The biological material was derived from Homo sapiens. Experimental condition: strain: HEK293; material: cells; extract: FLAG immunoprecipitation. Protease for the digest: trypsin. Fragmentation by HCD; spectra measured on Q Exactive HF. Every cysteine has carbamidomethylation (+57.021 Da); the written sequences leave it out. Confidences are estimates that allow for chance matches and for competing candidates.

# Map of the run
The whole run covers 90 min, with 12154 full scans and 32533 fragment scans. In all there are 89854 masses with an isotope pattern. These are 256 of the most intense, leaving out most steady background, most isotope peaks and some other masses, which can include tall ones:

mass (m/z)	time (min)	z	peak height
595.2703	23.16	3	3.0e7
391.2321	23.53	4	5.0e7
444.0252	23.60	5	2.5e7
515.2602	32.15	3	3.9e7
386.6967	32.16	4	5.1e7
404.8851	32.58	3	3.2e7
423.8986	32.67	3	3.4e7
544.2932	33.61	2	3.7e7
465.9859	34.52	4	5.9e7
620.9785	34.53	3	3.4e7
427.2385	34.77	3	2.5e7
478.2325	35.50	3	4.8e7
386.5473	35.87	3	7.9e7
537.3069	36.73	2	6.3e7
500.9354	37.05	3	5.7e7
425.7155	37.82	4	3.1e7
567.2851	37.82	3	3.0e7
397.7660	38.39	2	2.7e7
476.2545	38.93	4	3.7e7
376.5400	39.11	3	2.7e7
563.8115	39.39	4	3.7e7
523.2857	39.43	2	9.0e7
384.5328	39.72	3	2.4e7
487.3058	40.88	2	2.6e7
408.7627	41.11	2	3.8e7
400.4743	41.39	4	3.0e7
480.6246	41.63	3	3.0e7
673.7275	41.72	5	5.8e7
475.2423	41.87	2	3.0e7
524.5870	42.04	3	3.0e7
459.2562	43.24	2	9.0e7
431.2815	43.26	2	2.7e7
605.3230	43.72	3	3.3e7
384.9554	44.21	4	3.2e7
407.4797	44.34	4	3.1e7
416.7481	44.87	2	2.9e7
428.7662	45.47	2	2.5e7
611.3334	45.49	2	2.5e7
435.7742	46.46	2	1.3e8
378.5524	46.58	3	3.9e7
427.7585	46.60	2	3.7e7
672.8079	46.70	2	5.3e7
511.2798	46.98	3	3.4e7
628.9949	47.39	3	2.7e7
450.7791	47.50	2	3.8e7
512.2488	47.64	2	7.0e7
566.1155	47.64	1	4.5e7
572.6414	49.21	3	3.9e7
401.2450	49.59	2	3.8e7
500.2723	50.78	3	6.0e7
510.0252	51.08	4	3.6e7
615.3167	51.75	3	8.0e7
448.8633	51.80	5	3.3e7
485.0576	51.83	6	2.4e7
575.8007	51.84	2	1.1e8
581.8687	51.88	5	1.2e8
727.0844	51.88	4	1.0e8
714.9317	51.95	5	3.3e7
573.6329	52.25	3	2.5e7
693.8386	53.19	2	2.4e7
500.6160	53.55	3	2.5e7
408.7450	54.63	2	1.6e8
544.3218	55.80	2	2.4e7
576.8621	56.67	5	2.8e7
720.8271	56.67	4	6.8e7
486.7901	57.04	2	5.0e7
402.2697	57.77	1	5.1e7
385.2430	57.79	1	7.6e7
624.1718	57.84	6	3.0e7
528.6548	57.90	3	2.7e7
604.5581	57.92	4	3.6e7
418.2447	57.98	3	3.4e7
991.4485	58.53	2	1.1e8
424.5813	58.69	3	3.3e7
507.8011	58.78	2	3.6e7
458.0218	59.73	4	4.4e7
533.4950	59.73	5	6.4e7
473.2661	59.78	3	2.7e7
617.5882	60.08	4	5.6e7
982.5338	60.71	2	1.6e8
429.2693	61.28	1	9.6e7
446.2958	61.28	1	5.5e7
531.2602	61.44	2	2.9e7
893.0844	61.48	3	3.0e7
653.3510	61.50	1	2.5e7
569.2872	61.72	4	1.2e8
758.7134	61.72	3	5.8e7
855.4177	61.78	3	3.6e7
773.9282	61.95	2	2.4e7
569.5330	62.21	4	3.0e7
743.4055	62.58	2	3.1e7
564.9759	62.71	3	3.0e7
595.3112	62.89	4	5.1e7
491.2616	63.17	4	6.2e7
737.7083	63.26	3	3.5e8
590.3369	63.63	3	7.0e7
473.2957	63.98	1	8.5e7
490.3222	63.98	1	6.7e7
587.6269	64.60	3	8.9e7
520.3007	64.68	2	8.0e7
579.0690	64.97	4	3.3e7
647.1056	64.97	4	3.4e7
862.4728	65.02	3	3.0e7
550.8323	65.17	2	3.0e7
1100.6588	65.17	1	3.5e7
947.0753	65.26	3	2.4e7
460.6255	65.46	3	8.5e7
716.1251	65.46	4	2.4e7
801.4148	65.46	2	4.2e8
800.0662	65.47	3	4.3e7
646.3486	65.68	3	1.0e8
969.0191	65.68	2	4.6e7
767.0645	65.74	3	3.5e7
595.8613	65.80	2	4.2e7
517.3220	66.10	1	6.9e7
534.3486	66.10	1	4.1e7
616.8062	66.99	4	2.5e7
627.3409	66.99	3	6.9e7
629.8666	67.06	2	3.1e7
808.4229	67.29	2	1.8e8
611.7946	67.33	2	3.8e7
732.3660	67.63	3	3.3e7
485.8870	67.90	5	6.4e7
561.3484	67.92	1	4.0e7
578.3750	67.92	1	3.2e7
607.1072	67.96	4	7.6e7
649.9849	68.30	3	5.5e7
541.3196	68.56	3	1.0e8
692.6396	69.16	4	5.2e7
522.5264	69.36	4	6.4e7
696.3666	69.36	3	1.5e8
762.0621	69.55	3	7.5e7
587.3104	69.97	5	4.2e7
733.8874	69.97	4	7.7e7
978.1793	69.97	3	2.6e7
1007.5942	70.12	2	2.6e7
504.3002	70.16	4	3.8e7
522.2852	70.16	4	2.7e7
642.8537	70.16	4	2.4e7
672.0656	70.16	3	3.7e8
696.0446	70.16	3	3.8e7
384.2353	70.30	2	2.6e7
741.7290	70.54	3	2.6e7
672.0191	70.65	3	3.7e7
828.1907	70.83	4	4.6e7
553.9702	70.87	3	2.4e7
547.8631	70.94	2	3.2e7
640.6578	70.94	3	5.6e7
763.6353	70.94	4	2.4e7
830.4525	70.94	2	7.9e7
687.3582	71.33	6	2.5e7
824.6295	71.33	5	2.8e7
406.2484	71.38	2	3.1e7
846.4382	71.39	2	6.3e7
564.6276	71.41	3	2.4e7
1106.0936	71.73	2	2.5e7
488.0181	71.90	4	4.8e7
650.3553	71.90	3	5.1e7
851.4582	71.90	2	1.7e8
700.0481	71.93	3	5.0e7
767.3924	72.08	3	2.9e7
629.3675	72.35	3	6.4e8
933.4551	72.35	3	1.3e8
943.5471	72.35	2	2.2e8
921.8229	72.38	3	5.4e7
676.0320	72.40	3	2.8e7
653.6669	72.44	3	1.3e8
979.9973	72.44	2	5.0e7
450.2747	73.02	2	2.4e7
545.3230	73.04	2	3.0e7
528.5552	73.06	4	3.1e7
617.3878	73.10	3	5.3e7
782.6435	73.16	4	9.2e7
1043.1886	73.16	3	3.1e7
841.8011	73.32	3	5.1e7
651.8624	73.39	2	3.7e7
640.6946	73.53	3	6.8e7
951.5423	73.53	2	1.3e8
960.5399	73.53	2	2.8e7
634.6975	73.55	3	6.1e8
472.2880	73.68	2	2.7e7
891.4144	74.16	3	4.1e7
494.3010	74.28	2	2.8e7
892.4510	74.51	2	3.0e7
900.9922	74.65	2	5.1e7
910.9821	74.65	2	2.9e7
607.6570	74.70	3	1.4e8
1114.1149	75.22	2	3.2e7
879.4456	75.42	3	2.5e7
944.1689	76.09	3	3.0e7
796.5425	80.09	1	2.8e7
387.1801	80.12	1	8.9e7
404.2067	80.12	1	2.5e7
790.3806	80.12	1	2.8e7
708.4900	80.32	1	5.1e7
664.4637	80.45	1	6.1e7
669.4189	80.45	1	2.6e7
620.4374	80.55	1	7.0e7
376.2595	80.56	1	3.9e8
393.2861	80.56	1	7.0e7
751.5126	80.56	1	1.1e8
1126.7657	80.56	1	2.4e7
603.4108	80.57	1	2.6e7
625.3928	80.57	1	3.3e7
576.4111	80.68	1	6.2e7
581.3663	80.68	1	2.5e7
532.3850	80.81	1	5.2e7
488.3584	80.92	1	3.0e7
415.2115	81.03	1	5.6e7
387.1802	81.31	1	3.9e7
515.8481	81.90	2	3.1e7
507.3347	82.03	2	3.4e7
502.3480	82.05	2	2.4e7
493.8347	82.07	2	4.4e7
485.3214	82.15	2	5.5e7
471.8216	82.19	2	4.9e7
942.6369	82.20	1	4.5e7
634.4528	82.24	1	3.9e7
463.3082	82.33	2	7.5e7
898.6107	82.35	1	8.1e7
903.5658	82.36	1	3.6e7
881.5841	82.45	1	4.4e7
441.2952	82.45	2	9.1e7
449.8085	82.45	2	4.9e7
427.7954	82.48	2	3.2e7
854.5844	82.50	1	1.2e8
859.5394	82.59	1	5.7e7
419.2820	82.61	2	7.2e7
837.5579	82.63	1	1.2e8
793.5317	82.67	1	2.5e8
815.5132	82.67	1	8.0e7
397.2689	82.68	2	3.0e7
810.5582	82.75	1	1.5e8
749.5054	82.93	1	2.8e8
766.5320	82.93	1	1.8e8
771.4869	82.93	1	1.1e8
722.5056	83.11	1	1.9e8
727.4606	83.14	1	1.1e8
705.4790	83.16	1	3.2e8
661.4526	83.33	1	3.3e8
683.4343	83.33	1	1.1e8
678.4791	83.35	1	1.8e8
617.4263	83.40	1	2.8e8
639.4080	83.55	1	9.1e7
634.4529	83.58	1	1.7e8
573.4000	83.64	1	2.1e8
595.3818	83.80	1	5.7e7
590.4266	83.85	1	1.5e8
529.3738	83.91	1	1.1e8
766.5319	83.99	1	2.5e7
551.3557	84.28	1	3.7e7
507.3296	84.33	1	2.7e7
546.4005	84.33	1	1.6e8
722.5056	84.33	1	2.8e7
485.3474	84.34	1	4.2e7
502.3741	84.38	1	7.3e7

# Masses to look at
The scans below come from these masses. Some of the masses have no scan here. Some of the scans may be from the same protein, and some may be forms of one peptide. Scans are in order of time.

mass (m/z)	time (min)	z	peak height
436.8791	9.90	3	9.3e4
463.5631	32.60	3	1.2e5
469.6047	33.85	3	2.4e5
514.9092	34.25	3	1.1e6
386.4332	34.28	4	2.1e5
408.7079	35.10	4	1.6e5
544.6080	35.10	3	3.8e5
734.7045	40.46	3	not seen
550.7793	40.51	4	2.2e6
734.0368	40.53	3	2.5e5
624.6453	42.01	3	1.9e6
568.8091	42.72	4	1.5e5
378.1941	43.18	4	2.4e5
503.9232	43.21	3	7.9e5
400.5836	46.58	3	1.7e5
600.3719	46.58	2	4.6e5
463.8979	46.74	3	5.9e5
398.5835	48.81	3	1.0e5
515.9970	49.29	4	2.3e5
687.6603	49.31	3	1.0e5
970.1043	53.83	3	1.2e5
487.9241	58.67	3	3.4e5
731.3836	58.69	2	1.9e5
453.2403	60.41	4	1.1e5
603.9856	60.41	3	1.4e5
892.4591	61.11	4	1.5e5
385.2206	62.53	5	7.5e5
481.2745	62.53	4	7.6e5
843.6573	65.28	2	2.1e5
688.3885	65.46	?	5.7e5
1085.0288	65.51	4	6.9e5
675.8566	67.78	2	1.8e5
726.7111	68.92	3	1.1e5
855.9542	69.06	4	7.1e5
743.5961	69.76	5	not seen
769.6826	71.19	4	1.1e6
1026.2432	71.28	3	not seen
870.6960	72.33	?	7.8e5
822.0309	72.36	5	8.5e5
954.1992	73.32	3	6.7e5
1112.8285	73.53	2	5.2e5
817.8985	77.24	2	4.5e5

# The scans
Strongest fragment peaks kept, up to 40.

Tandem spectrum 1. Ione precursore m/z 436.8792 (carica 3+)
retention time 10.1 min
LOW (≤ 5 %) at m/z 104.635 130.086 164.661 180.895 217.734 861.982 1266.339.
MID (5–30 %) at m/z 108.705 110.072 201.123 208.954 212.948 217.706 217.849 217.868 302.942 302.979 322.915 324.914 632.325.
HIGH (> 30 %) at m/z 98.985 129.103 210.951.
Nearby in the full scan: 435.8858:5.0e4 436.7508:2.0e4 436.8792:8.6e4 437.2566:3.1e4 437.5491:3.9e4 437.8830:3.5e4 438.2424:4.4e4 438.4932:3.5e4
Peptide: none found

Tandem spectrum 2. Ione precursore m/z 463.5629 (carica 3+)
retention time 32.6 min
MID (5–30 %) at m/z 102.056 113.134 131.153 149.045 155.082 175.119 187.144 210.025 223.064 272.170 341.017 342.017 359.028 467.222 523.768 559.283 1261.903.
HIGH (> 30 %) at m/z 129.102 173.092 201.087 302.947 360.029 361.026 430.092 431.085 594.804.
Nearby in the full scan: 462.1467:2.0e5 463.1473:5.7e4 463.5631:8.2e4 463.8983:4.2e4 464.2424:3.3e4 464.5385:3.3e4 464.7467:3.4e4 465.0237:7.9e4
Peptide: AEAALEEESRQR
Confidence in the match: 0.90
Next best: none in contention
From: SWI/SNF-related matrix-associated actin-dependent regulator of chromatin subfamily E member 1 (SMARCE1, Q969G3)
What each peak is: Imm-E 102.06, a2 173.09, y1 175.12, b2 201.09, y7++ 467.22, y8++ 523.77, y9++ 559.28, y10++ 594.80

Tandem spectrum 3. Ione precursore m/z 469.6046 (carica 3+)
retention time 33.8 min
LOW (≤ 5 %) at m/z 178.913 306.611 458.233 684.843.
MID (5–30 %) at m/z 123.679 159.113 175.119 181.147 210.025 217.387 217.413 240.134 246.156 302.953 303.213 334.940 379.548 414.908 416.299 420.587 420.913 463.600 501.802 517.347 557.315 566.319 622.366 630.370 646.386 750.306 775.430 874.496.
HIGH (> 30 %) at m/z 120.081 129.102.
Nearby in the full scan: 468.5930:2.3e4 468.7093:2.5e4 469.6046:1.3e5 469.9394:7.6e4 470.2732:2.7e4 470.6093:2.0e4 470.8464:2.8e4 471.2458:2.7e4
Peptide: FKEKVEETLKR
Confidence in the match: 0.99
Next best: none in contention
From: Probable ATP-dependent RNA helicase DDX49 (DDX49, Q9Y6V7)
What each peak is: Imm-F 120.08, y1 175.12, y2 303.21, y3 416.30, prec-H2O+++ 463.60, y8++ 501.80, y4 517.35, y9-H2O++ 557.32, y9++ 566.32, y10++ 630.37, y5 646.39, y6 775.43, y7 874.50

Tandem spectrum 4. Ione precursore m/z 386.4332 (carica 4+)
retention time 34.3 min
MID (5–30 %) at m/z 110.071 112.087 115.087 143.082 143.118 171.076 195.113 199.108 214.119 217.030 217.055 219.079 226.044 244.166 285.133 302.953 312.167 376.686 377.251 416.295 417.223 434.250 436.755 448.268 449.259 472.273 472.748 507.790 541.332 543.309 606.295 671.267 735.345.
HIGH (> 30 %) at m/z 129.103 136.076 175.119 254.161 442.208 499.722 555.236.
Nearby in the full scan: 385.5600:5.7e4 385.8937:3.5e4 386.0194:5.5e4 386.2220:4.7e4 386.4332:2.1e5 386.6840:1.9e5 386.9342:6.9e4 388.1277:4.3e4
Peptide: RPYQDMEYERR
Confidence in the match: 0.99
Next best: none in contention
From: Isoform 5 of RNA-binding protein 10 (RBM10, P98175-5)
What each peak is: Imm-R-NH3 112.09, Imm-Y 136.08, y1 175.12, b2 254.16, y4++ 312.17, y5++ 376.69, b3 417.22, y6++ 442.21, y7++ 499.72, y8-NH3++ 555.24, y4-NH3 606.30, y5-NH3 735.35

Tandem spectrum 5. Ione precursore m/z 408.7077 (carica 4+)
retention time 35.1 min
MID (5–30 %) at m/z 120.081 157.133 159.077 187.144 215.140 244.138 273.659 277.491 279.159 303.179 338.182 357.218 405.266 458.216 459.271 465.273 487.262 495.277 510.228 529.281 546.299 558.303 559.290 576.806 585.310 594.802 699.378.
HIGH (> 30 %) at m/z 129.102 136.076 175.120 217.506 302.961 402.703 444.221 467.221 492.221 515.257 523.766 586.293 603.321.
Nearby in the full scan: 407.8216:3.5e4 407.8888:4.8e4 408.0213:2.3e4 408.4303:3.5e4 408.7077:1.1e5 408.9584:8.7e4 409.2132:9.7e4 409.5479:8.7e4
Relative to scan 2, the neutral mass is about 243.13 Da heavier. Shared peaks include scan 2's y1, y7++, y8++, y9++ and y10++. Moved by the same mass: scan 2's b2 to 444.22 (b4 here).
Peptide: SRAEAALEEESRQR
Confidence in the match: 0.99
Next best: none in contention
From: SWI/SNF-related matrix-associated actin-dependent regulator of chromatin subfamily E member 1 (SMARCE1, Q969G3)
What each peak is: y1 175.12, b2 244.14, y4++ 273.66, y2 303.18, y5++ 338.18, y6++ 402.70, b4 444.22, y7-H2O++ 458.22, y3 459.27, y7++ 467.22, a5 487.26, b5 515.26, y8++ 523.77, y4-NH3 529.28, a6 558.30, y9++ 559.29, b6 586.29, y10++ 594.80, b7 699.38

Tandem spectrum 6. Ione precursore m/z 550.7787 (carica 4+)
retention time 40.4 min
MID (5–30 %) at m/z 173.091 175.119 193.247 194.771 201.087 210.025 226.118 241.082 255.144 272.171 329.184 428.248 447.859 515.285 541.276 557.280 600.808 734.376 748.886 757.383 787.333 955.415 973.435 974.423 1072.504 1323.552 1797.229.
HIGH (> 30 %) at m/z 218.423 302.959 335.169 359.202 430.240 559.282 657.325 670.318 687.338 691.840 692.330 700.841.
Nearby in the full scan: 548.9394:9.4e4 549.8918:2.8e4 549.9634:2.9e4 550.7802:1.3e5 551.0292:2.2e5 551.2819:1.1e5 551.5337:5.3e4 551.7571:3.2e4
Peptide: AEKVSVDAGRGGGESLQEASPR
Confidence in the match: 0.99
Next best: none in contention
From: Isoform 5 of RNA-binding protein 10 (RBM10, P98175-5)
What each peak is: a2 173.09, y1 175.12, b2 201.09, y2-NH3 255.14, y2 272.17, b3 329.18, y6-H2O++ 335.17, y3 359.20, b4 428.25, y4 430.24, b5 515.29, y5-H2O 541.28, y5 559.28, b14++ 657.33, y6-NH3 670.32, y6 687.34, b15-H2O++ 691.84, b15-NH3++ 692.33, b15++ 700.84, b16++ 757.38

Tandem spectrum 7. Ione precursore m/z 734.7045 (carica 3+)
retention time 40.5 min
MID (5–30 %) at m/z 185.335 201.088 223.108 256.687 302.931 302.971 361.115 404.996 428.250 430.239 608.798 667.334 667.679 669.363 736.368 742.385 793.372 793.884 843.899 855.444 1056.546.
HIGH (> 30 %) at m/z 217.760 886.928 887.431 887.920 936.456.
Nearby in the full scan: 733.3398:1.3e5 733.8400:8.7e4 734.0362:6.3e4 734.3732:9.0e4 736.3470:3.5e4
Peptide: AEKVSVDAGRGGGESLQEASPR via the M+2 peak
Confidence in the match: 0.90
Next best: none in contention
From: Isoform 5 of RNA-binding protein 10 (RBM10, P98175-5)
What each peak is: b2 201.09, b4 428.25, y4 430.24, y15++ 736.37, y16++ 793.88, y18++ 886.93, y18++ isotope 887.43, y19++ 936.46

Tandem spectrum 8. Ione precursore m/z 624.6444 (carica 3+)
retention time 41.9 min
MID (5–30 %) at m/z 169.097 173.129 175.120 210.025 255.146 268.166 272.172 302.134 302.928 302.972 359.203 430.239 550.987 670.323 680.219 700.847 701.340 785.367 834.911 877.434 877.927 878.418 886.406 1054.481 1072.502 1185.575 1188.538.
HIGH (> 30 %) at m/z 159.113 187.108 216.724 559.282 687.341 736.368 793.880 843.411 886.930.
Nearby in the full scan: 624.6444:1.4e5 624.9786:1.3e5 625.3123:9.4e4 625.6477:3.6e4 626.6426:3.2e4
Compared with scan 6, this peptide measures about 328.17 Da lighter. Recurring here: scan 6's y1, y2, y3, y4, y5 and y6. Shifted by that mass: that scan's b5 to 187.11 (b2 here).
Peptide: VSVDAGRGGGESLQEASPR
Confidence in the match: 0.99
Next best: none in contention
From: Isoform 5 of RNA-binding protein 10 (RBM10, P98175-5)
What each peak is: a2 159.11, b2-H2O 169.10, y1 175.12, b2 187.11, y2-NH3 255.15, b3-H2O 268.17, y2 272.17, int(SVD) 302.13, y3 359.20, y4 430.24, y5 559.28, y6-NH3 670.32, y6 687.34, y14++ 700.85, y15++ 736.37, y16-NH3++ 785.37, y16++ 793.88, y17++ 843.41, y18-H2O++ 877.93, y18-NH3++ 878.42, y18++ 886.93, b12-H2O 1054.48, b12 1072.50, b13 1185.58

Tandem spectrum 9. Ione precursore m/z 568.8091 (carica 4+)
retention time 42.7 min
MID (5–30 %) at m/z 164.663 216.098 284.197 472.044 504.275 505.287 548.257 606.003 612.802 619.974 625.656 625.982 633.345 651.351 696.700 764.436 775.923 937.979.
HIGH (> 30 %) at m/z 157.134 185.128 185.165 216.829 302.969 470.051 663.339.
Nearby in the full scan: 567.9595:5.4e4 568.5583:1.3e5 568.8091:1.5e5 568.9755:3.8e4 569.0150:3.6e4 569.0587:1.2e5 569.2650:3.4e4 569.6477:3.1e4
Peptide: ALVIGKDHESKNSQLFAASQK via the M+1 peak
Confidence in the match: 0.90
Next best: none in contention
From: Isoform 2 of Chromodomain Y-like protein (CDYL, Q9Y232-2) (or a close relative)
What each peak is: a2 157.13, b2 185.13, int(SQ) 216.10, b3 284.20, y5 504.28, y17+++ 625.66, y6-H2O 633.35, y6 651.35, y18+++ 663.34, y7 764.44, y17++ 937.98

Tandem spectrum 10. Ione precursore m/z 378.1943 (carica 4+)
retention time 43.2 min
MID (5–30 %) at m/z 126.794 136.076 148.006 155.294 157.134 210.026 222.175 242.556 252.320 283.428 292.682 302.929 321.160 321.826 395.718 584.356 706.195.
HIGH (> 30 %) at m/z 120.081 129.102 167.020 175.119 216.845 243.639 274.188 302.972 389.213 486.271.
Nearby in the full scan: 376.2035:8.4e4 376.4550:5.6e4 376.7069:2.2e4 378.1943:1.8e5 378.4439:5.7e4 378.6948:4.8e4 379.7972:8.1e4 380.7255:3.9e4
Peptide: KFAMKEMGTPDVR
Confidence in the match: 0.90
Next best: none in contention
From: Large ribosomal subunit protein eL31 (RPL31, P62899)
What each peak is: Imm-F 120.08, y1 175.12, y4++ 243.64, y2 274.19, y3 389.21, y4 486.27

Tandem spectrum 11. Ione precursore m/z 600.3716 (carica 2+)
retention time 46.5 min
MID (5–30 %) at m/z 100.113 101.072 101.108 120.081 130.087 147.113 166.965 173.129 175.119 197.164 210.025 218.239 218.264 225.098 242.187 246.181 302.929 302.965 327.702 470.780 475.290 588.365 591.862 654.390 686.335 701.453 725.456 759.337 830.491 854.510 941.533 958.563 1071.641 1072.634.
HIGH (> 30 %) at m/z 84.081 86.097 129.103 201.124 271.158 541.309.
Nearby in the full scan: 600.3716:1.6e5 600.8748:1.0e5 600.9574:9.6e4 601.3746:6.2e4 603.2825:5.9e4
Peptide: KIQEILTQVK
Confidence in the match: 0.99
Next best: none in contention
From: Insulin-like growth factor 2 mRNA-binding protein 3 (IGF2BP3, O00425)
What each peak is: Imm-K-NH3 84.08, Imm-L/I 86.10, Imm-Q 101.07, a1 101.11, y1-H2O 129.10, y1-NH3 130.09, y1 147.11, b2 242.19, y2 246.18, y8-H2O++ 470.78, y4 475.29, y5 588.37, prec-NH3++ 591.86, y6 701.45, b6 725.46, y7 830.49, y8-NH3 941.53, y8 958.56, y9 1071.64

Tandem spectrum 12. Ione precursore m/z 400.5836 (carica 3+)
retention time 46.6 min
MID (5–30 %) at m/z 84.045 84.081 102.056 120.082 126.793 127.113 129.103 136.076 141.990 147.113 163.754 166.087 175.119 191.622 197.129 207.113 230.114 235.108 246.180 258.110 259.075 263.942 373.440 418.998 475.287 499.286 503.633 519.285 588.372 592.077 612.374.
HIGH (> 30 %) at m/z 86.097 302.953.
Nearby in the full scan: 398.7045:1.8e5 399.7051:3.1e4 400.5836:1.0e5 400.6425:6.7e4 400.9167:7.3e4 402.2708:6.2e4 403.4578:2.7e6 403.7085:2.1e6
The same neutral mass as scan 11, at another charge and at about the same time. Recurring here: that scan's y1, y2, y4 and y5.
Peptide: KIQEILTQVK
Confidence in the match: 0.99
Next best: none in contention
From: Insulin-like growth factor 2 mRNA-binding protein 3 (IGF2BP3, O00425)
What each peak is: Imm-E-H2O 84.05, Imm-K-NH3 84.08, Imm-L/I 86.10, Imm-E 102.06, y1-H2O 129.10, y1 147.11, y2 246.18, y4 475.29, b4 499.29, y5 588.37, b5 612.37

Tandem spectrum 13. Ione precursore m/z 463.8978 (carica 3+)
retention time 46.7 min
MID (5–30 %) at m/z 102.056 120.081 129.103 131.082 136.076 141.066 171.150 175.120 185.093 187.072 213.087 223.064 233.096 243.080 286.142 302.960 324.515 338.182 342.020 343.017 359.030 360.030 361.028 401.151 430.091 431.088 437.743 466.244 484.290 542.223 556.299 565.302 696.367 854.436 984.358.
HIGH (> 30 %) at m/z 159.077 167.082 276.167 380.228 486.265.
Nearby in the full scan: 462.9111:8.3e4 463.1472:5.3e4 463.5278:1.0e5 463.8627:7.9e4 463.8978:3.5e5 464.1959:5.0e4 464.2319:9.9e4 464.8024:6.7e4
Peptide: EMGTPDVRIDTR
Confidence in the match: 0.99
Next best: none in contention
From: Large ribosomal subunit protein eL31 (RPL31, P62899)
What each peak is: a1 102.06, int(GT-CO) 131.08, int(GT-H2O) 141.07, int(GT) 159.08, y1 175.12, int(PD-CO) 185.09, int(PD) 213.09, a2 233.10, b2-H2O 243.08, y2 276.17, y6++ 380.23, b4-H2O 401.15, y7++ 437.74, int(DVRI) 484.29, y8++ 486.27, y10-H2O++ 556.30, y10++ 565.30, int(PDVRID) 696.37

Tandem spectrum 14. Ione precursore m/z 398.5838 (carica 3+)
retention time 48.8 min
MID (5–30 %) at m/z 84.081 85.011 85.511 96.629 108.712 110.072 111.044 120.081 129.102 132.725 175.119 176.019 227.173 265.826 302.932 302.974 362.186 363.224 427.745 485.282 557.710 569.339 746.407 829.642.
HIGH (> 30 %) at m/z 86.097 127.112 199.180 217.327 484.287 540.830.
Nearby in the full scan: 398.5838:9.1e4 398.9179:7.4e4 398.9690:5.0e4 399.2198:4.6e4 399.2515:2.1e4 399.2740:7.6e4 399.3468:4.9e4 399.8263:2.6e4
Peptide: LLLERPSPIR
Confidence in the match: 0.99
Next best: none in contention
From: RNA-binding protein 15 (RBM15, Q96T37)
What each peak is: Imm-L/I 86.10, y1 175.12, a2 199.18, b2 227.17, y6++ 363.22, y7++ 427.75, y8++ 484.29, y9++ 540.83, y5 569.34

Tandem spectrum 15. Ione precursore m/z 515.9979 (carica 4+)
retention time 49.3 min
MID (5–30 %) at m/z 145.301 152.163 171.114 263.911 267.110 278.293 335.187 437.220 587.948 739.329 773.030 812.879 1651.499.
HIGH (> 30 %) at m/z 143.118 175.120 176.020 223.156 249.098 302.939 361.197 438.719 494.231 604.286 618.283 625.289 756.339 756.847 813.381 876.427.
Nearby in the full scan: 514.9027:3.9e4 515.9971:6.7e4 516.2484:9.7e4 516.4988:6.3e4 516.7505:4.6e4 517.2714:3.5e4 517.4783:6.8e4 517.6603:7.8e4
Peptide: AVEHIFETEEGSKNEWR
Confidence in the match: 0.99
Next best: none in contention
From: Spindlin-3 (SPIN3, Q5JUX0)
What each peak is: a2 143.12, b2 171.11, y1 175.12, int(EH-H2O) 249.10, int(EH) 267.11, y2 361.20, b4 437.22, y7++ 438.72, y8-H2O++ 494.23, y14+++ 587.95, y4 604.29, y10++ 618.28, y12++ 756.34, y12++ isotope 756.85, y13++ 812.88, y13++ isotope 813.38, y7 876.43

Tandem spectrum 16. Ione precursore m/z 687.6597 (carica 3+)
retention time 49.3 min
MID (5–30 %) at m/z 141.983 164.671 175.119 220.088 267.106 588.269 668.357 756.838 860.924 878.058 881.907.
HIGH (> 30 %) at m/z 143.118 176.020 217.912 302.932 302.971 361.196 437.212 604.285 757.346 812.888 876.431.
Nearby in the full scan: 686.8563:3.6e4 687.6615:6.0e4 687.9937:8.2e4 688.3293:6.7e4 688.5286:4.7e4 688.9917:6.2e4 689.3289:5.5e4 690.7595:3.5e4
The same neutral mass as scan 15, in a different charge state and at about the same time. The peaks in common include that scan's b4, y1, y2, y4, y7 and y13++.
Peptide: AVEHIFETEEGSKNEWR
Confidence in the match: 0.90
Next best: none in contention
From: Spindlin-3 (SPIN3, Q5JUX0)
What each peak is: a2 143.12, y1 175.12, y2 361.20, b4 437.21, y4 604.29, y13++ 812.89, y7 876.43

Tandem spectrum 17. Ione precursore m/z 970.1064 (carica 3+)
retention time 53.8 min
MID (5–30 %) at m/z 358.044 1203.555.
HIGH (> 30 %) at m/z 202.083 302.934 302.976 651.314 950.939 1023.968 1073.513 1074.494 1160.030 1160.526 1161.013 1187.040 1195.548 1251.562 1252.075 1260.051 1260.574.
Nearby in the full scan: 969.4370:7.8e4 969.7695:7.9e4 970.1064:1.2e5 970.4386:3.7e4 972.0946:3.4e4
Peptide: none found

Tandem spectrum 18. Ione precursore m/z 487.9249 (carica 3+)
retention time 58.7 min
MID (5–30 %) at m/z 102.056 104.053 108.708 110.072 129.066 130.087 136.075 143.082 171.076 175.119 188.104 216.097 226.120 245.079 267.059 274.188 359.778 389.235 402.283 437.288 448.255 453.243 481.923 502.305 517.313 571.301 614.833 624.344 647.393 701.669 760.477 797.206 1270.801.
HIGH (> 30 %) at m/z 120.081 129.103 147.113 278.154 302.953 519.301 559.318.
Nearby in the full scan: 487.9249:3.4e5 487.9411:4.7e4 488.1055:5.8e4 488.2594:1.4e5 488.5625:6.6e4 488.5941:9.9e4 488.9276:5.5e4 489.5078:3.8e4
Peptide: NTEDEILKAAVMK
Confidence in the match: 0.99
Next best: none in contention
From: Cell division cycle 5-like protein (CDC5L, Q99459)
What each peak is: Imm-E 102.06, Imm-M 104.05, y1-H2O 129.10, y1-NH3 130.09, int(AA) 143.08, y1 147.11, a2 188.10, b2 216.10, int(ED) 245.08, y2 278.15, y8++ 437.29, y4 448.26, prec-H2O+++ 481.92, y5 519.30, y10++ 559.32, y11-H2O++ 614.83, y6 647.39, y7 760.48

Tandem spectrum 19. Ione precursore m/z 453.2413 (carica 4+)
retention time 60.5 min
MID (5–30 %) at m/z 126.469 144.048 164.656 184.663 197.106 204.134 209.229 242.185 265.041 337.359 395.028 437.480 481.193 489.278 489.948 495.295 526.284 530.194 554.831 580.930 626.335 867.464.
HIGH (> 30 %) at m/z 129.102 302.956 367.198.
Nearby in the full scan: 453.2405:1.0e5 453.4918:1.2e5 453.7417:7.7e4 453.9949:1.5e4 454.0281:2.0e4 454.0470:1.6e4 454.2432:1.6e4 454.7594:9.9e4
Peptide: NTEDEILKAAVMKYGK
Confidence in the match: 0.90
Next best: none in contention
From: Cell division cycle 5-like protein (CDC5L, Q99459)
What each peak is: y1-H2O 129.10, y2 204.13, y3 367.20, y13+++ 489.28, y4 495.30, y10++ 554.83, y5 626.34

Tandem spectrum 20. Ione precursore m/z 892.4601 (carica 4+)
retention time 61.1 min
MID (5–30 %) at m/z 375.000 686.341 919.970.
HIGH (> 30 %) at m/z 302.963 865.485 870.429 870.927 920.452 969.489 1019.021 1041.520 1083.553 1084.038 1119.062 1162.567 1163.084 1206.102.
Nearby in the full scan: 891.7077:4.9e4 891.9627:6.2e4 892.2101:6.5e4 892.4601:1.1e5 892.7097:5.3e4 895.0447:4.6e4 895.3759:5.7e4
Peptide: GGKTVNELQNLSSAEVVVPRDQTPDENDQVVVK via the M+2 peak
Confidence in the match: 0.90
Next best: none in contention
From: Insulin-like growth factor 2 mRNA-binding protein 3 (IGF2BP3, O00425)
What each peak is: b7 686.34, y15++ 870.43, y15++ isotope 870.93, y16++ 919.97, y17++ 969.49, y18++ 1019.02, b10 1041.52, y19++ 1083.55, y20++ 1119.06, y21++ 1162.57, y22++ 1206.10

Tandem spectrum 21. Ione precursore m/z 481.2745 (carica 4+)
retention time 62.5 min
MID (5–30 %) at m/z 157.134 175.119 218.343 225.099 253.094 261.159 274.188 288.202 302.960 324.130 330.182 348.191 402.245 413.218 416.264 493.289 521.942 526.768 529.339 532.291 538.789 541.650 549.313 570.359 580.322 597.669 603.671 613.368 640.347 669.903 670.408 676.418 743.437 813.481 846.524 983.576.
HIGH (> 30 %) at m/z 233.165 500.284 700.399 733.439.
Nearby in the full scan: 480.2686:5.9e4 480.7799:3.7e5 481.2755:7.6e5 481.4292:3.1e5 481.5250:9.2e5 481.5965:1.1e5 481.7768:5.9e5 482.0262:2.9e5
Peptide: LADHFGGKLHLGFIQIR
Confidence in the match: 0.99
Next best: none in contention
From: Putative RNA-binding protein Luc7-like 1 (LUC7L, Q9NQ29)
What each peak is: a2 157.13, y1 175.12, y2 288.20, int(ADH) 324.13, y3 416.26, y4 529.34, b10++ 538.79, y14+++ 541.65, y16+++ 603.67, y12++ 669.90, y12++ isotope 670.41, y5 676.42, y6 733.44, y13++ 743.44, y7 846.52, y8 983.58
Probably mixed in: FLSLPEVR, 2+, precursor 480.78. Ions: b2 261.16, y2 274.19, b3 348.19, y4 500.28, y5 613.37, y6 700.40, y7 813.48

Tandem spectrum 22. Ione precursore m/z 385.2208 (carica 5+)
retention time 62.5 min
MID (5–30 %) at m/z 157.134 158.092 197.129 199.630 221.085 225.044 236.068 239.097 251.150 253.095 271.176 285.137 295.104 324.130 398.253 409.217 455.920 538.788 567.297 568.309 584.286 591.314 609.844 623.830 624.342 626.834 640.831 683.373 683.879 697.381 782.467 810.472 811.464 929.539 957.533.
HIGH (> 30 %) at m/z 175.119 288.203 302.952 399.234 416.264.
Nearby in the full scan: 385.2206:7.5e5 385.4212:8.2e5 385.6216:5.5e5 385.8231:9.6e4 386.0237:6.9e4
Same neutral mass as scan 21, at another charge and at about the same time. Recurring here: that scan's b10++, y1, y2 and y3.
Peptide: LADHFGGKLHLGFIQIR
Confidence in the match: 0.90
Next best: none in contention
From: Putative RNA-binding protein Luc7-like 1 (LUC7L, Q9NQ29)
What each peak is: a2 157.13, y1-NH3 158.09, y1 175.12, int(LH) 251.15, int(DH) 253.10, y2-NH3 271.18, int(HF) 285.14, y2 288.20, int(ADH) 324.13, y3-H2O 398.25, y3-NH3 399.23, y3 416.26, b10++ 538.79, b5 584.29, b12++ 623.83, b13++ 697.38

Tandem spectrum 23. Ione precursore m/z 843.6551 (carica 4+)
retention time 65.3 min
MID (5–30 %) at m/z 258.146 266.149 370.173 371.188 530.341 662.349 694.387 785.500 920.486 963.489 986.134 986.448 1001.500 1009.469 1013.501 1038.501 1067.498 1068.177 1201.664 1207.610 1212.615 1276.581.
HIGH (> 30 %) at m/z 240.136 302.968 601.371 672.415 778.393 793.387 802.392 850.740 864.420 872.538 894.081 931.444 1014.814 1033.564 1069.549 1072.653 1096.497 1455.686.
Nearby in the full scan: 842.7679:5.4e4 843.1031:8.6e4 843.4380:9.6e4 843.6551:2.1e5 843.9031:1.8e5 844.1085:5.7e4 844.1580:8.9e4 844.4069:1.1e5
Peptide: GLSASYLEPDRYDEEEEGEESISLAAIKNR via the M+1 peak
Confidence in the match: 0.90
Next best: none in contention
From: RNA polymerase-associated protein LEO1 (LEO1, Q8WVC0)
What each peak is: b3-H2O 240.14, b3 258.15, y4 530.34, y5 601.37, y6 672.42, y13++ 694.39, y7 785.50, y22+++ 850.74, y8 872.54, y24+++ 931.44, y26+++ 1014.81, y27+++ 1038.50, y28+++ 1067.50, y10 1072.65

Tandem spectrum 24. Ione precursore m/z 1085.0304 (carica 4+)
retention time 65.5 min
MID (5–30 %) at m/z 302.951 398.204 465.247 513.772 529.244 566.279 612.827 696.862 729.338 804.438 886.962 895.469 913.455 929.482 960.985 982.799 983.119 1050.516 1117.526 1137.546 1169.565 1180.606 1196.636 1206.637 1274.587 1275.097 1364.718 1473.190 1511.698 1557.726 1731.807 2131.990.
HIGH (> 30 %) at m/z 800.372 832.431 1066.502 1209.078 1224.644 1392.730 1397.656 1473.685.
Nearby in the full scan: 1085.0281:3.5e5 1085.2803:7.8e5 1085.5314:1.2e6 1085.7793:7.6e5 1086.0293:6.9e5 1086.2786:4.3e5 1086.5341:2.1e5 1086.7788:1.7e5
Peptide: [Acetyl]-SKRPSYAPPPTPAPATQMPSTPGFVGYNPYSHLAYNNYR
Confidence in the match: 0.65
Next best: SK[Acetyl]RPSYAPPPTPAPATQMPSTPGFVGYNPYSHLAYNNYR (0.25)
The site of the modification is ambiguous.
From: SWI/SNF-related matrix-associated actin-dependent regulator of chromatin subfamily E member 1 (SMARCE1, Q969G3)
What each peak is (top candidate): int(PATQ) 398.20, b8++ 465.25, b9++ 513.77, int(PATQM) 529.24, y4 566.28, b11++ 612.83, b13++ 696.86, y5 729.34, y6 800.37, a7 804.44, b7 832.43, b17-NH3++ 886.96, b17++ 895.47, y7 913.46, b8 929.48, b18++ 960.99, y8 1050.52, y18++ 1066.50, y9 1137.55, b23++ 1180.61, b11-H2O 1206.64, y21++ 1209.08, b11 1224.64, y22++ 1274.59, y22++ isotope 1275.10, b13 1392.73, y11 1397.66, y26++ 1473.19, y26++ isotope 1473.69, y12 1511.70, y14 1731.81, y18 2131.99

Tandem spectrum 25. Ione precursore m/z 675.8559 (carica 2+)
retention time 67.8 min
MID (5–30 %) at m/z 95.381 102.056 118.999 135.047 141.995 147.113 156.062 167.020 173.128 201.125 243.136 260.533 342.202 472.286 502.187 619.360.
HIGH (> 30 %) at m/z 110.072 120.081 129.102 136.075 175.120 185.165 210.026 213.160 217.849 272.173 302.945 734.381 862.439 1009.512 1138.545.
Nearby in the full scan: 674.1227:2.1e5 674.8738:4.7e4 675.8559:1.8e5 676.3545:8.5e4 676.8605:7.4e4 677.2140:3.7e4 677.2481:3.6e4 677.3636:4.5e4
Peptide: VLEFQDFTVPR
Confidence in the match: 0.99
Next best: none in contention
From: Protein PRR14L (PRR14L, Q5THK1)
What each peak is: Imm-E 102.06, Imm-F 120.08, int(TV-CO) 173.13, y1 175.12, a2 185.17, int(TV) 201.13, b2 213.16, int(LE) 243.14, y2 272.17, b3 342.20, y4 472.29, y5 619.36, y6 734.38, y7 862.44, y8 1009.51, y9 1138.55

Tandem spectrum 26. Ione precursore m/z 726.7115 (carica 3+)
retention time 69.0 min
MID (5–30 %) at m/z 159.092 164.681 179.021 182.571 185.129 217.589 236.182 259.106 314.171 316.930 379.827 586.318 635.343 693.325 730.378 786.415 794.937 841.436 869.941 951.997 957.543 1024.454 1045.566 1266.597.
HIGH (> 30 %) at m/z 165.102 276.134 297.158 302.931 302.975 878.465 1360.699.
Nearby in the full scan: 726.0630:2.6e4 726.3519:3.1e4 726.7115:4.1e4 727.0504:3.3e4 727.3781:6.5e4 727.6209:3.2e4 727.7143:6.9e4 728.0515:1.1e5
Peptide: FQFPAQVTDVSENAKDLIR
Confidence in the match: 0.90
Next best: none in contention
From: Serine/threonine-protein kinase MRCK alpha (CDC42BPA, Q5VT25)
What each peak is: b2-NH3 259.11, b2 276.13, int(PAQ) 297.16, y13++ 730.38, y16-NH3++ 869.94, y16++ 878.47, y17++ 952.00, y9 1045.57, y12 1360.70

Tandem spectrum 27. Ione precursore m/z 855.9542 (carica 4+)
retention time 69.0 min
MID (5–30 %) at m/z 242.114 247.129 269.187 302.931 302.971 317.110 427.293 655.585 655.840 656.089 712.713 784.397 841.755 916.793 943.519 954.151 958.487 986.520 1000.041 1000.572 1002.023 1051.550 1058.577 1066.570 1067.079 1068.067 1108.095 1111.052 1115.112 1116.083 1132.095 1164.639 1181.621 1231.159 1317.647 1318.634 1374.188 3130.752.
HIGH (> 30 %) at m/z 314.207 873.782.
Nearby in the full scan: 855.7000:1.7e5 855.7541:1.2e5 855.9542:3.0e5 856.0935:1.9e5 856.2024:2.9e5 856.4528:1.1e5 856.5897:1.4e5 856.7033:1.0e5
Peptide: SILLGSGDSEVTEPDHPVLASIKKEQETVLLD via the M+1 peak
Confidence in the match: 0.60
Next best: none in contention
From: Zinc finger and BTB domain-containing protein 2 (ZBTB2, Q8N680), if the peptide is right
What each peak is: y2 247.13, b3 314.21, int(GSGD) 317.11, b4 427.29, b27+++ 954.15, b30+++ 1058.58, y19++ 1066.57, y19++ isotope 1067.08, y21++ 1181.62, y22++ 1231.16

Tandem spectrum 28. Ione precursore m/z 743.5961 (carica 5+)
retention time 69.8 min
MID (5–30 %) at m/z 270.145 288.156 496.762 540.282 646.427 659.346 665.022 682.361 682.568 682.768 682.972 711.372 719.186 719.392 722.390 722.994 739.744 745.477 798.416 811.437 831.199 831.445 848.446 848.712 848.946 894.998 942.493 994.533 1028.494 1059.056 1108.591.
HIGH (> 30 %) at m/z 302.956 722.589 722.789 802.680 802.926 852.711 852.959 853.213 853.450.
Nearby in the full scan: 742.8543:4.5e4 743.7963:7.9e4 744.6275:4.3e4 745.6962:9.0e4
Peptide: not identified

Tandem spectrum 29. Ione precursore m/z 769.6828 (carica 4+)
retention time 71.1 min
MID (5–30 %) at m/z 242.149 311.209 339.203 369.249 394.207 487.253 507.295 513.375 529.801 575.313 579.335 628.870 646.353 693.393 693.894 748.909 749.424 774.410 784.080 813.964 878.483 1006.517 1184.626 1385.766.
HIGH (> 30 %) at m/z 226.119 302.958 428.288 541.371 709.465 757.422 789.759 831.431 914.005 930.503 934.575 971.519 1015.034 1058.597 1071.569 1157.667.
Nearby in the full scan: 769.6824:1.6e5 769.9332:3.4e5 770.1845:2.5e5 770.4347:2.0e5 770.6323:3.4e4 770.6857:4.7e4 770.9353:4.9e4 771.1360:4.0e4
Peptide: SKLVLPAPQISDAELQEVVKVGQASEIAR
Confidence in the match: 0.99
Next best: none in contention
From: Cell division cycle 5-like protein (CDC5L, Q99459)
What each peak is: int(PQ) 226.12, int(QI) 242.15, b3-H2O 311.21, int(PQI) 339.20, int(PAPQ) 394.21, b4 428.29, int(PAPQI) 507.30, a5 513.38, y10++ 529.80, b5 541.37, y5 575.31, y11++ 579.34, y12++ 628.87, y6 646.35, y13++ 693.39, y13++ isotope 693.89, b7 709.47, y14-NH3++ 748.91, y14++ 757.42, y7 774.41, y22+++ 789.76, y15++ 813.96, y8 831.43, y16++ 878.48, y17++ 914.01, y9 930.50, b9 934.58, y18++ 971.52, y19-NH3++ 1006.52, y19++ 1015.03, y10 1058.60, y20++ 1071.57, y11 1157.67, y13 1385.77

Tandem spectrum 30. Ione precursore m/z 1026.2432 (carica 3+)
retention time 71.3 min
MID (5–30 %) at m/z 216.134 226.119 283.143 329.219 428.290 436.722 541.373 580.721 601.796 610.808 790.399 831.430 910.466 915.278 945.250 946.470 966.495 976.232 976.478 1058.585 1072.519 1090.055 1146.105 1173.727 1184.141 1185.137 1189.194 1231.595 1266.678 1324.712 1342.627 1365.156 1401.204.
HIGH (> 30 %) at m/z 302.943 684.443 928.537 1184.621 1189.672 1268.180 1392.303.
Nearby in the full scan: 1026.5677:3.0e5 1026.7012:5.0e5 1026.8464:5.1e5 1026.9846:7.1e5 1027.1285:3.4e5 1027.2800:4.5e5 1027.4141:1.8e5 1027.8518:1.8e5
Peptide: SKLVLPAPQISDAELQEVVKVGQASEIAR via the M+1 peak
Confidence in the match: 0.90
Next best: none in contention
From: Cell division cycle 5-like protein (CDC5L, Q99459)
What each peak is: b2 216.13, b3 329.22, b4 428.29, b5 541.37, y8 831.43, y10 1058.59, y22++ 1184.14, y24++ 1268.18, y25++ 1324.71

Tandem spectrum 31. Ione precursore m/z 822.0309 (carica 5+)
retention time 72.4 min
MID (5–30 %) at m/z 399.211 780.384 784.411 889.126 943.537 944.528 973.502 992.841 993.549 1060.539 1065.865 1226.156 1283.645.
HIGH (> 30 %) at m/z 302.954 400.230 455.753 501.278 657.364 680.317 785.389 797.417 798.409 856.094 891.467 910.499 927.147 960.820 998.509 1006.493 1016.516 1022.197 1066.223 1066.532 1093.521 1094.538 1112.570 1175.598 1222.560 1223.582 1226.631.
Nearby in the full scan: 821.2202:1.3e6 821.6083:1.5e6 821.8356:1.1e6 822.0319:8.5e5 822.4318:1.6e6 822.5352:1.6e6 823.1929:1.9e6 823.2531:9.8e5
Peptide: ILQEAQNLMALTNVDTPLKGGLNTPLHESDFSGVTPQR via the M+1 peak
Confidence in the match: 0.95
Next best: none in contention
From: Cell division cycle 5-like protein (CDC5L, Q99459)
What each peak is: y3 400.23, y4 501.28, y6 657.36, y12++ 680.32, b7-NH3 780.38, y14++ 785.39, b7 797.42, y24+++ 856.09, y25+++ 889.13, y8 891.47, b8 910.50, y26+++ 927.15, y27+++ 960.82, y28+++ 998.51, y9 1006.49, y29+++ 1022.20, y30+++ 1065.87, y10 1093.52, b10 1112.57, y22++ 1175.60, y11 1222.56, y23++ 1226.16, y24++ 1283.65

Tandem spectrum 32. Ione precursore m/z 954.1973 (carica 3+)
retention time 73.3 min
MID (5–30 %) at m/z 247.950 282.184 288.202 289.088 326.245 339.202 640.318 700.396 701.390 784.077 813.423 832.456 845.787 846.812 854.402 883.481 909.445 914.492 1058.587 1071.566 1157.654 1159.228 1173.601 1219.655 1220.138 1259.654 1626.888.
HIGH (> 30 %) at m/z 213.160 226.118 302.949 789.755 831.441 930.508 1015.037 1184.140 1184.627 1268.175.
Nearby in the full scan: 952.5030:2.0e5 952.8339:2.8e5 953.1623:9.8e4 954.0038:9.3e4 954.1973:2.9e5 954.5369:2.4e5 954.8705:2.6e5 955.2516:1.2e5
Against scan 29, the neutral mass is about 215.13 Da lighter. Shared peaks include that scan's y8, y9, y10, y11, y19++ and y20++. Moved by the same mass: that scan's b4 to 213.16 (b2 here), b5 to 326.25 (b3 here).
Peptide: LVLPAPQISDAELQEVVKVGQASEIAR
Confidence in the match: 0.90
Next best: none in contention
From: Cell division cycle 5-like protein (CDC5L, Q99459)
What each peak is: b2 213.16, int(PQ) 226.12, int(LPA) 282.18, b3 326.25, int(PQI) 339.20, y8-H2O 813.42, y8 831.44, y24+++ 845.79, y25+++ 883.48, y9 930.51, y19++ 1015.04, y10 1058.59, y20++ 1071.57, y11 1157.65, y22++ 1184.14, y23++ 1219.66, y24-NH3++ 1259.65, y24++ 1268.18, y15 1626.89

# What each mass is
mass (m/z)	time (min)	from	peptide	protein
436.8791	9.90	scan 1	unknown	-
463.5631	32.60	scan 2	AEAALEEESRQR	SMARCE1
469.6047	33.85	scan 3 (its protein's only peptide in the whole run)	FKEKVEETLKR	DDX49 (rests on one peptide)
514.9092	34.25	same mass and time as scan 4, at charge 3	RPYQDMEYERR	RBM10
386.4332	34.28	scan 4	RPYQDMEYERR	RBM10
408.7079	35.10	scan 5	SRAEAALEEESRQR	SMARCE1
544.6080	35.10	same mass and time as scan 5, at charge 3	SRAEAALEEESRQR	SMARCE1
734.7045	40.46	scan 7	AEKVSVDAGRGGGESLQEASPR via the M+2 peak	RBM10
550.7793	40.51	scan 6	AEKVSVDAGRGGGESLQEASPR	RBM10
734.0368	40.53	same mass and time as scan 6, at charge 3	AEKVSVDAGRGGGESLQEASPR	RBM10
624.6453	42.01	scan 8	VSVDAGRGGGESLQEASPR	RBM10
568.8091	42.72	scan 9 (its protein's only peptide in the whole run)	ALVIGKDHESKNSQLFAASQK via the M+1 peak	CDYL (or a close relative) (rests on one peptide)
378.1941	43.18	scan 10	KFAMKEMGTPDVR	RPL31
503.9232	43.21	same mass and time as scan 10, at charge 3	KFAMKEMGTPDVR	RPL31
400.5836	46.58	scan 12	KIQEILTQVK	IGF2BP3
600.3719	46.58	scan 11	KIQEILTQVK	IGF2BP3
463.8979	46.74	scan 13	EMGTPDVRIDTR	RPL31
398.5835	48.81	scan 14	LLLERPSPIR	RBM15
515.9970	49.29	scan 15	AVEHIFETEEGSKNEWR	SPIN3
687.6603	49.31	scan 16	AVEHIFETEEGSKNEWR	SPIN3
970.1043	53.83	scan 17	unknown	-
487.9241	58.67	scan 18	NTEDEILKAAVMK	CDC5L
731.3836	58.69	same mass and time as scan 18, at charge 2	NTEDEILKAAVMK	CDC5L
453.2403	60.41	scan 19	NTEDEILKAAVMKYGK	CDC5L
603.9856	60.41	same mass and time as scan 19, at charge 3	NTEDEILKAAVMKYGK	CDC5L
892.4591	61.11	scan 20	GGKTVNELQNLSSAEVVVPRDQTPDENDQVVVK via the M+2 peak	IGF2BP3
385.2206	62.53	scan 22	LADHFGGKLHLGFIQIR	LUC7L
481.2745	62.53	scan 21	LADHFGGKLHLGFIQIR	LUC7L
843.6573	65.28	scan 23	GLSASYLEPDRYDEEEEGEESISLAAIKNR via the M+1 peak	LEO1
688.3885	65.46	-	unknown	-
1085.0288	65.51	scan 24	[Acetyl]-SKRPSYAPPPTPAPATQMPSTPGFVGYNPYSHLAYNNYR (site uncertain)	SMARCE1
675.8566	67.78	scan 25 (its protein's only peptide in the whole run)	VLEFQDFTVPR	PRR14L (rests on one peptide)
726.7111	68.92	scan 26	FQFPAQVTDVSENAKDLIR	CDC42BPA
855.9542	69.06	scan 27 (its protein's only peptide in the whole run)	SILLGSGDSEVTEPDHPVLASIKKEQETVLLD via the M+1 peak (uncertain)	ZBTB2, if the peptide is right (rests on one peptide)
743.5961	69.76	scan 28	unknown	-
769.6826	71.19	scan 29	SKLVLPAPQISDAELQEVVKVGQASEIAR	CDC5L
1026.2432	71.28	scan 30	SKLVLPAPQISDAELQEVVKVGQASEIAR via the M+1 peak	CDC5L
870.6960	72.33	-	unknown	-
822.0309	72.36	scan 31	ILQEAQNLMALTNVDTPLKGGLNTPLHESDFSGVTPQR via the M+1 peak	CDC5L
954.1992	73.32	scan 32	LVLPAPQISDAELQEVVKVGQASEIAR	CDC5L
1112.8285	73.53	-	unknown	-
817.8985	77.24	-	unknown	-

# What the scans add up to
- Scans 2, 5 and 24: 3 peptides of SWI/SNF-related matrix-associated actin-dependent regulator of chromatin subfamily E member 1 (SMARCE1, Q969G3). These scans cover residues 2-40 and 147-160 of its 411 residues.
- Scans 4, 6, 7 and 8: 3 peptides of Isoform 5 of RNA-binding protein 10 (RBM10, P98175-5). These scans cover residues 11-32 and 61-71 of its 995 residues.
- Scans 10 and 13: 2 peptides of Large ribosomal subunit protein eL31 (RPL31, P62899). These scans cover residues 51-67 of its 125 residues.
- Scans 11, 12 and 20: 2 peptides of Insulin-like growth factor 2 mRNA-binding protein 3 (IGF2BP3, O00425). These scans cover residues 506-538 and 552-561 of its 579 residues.
- Scans 18, 19, 29, 30, 31 and 32: 5 peptides of Cell division cycle 5-like protein (CDC5L, Q99459). These scans cover residues 13-28, 293-321 and 362-399 of its 802 residues.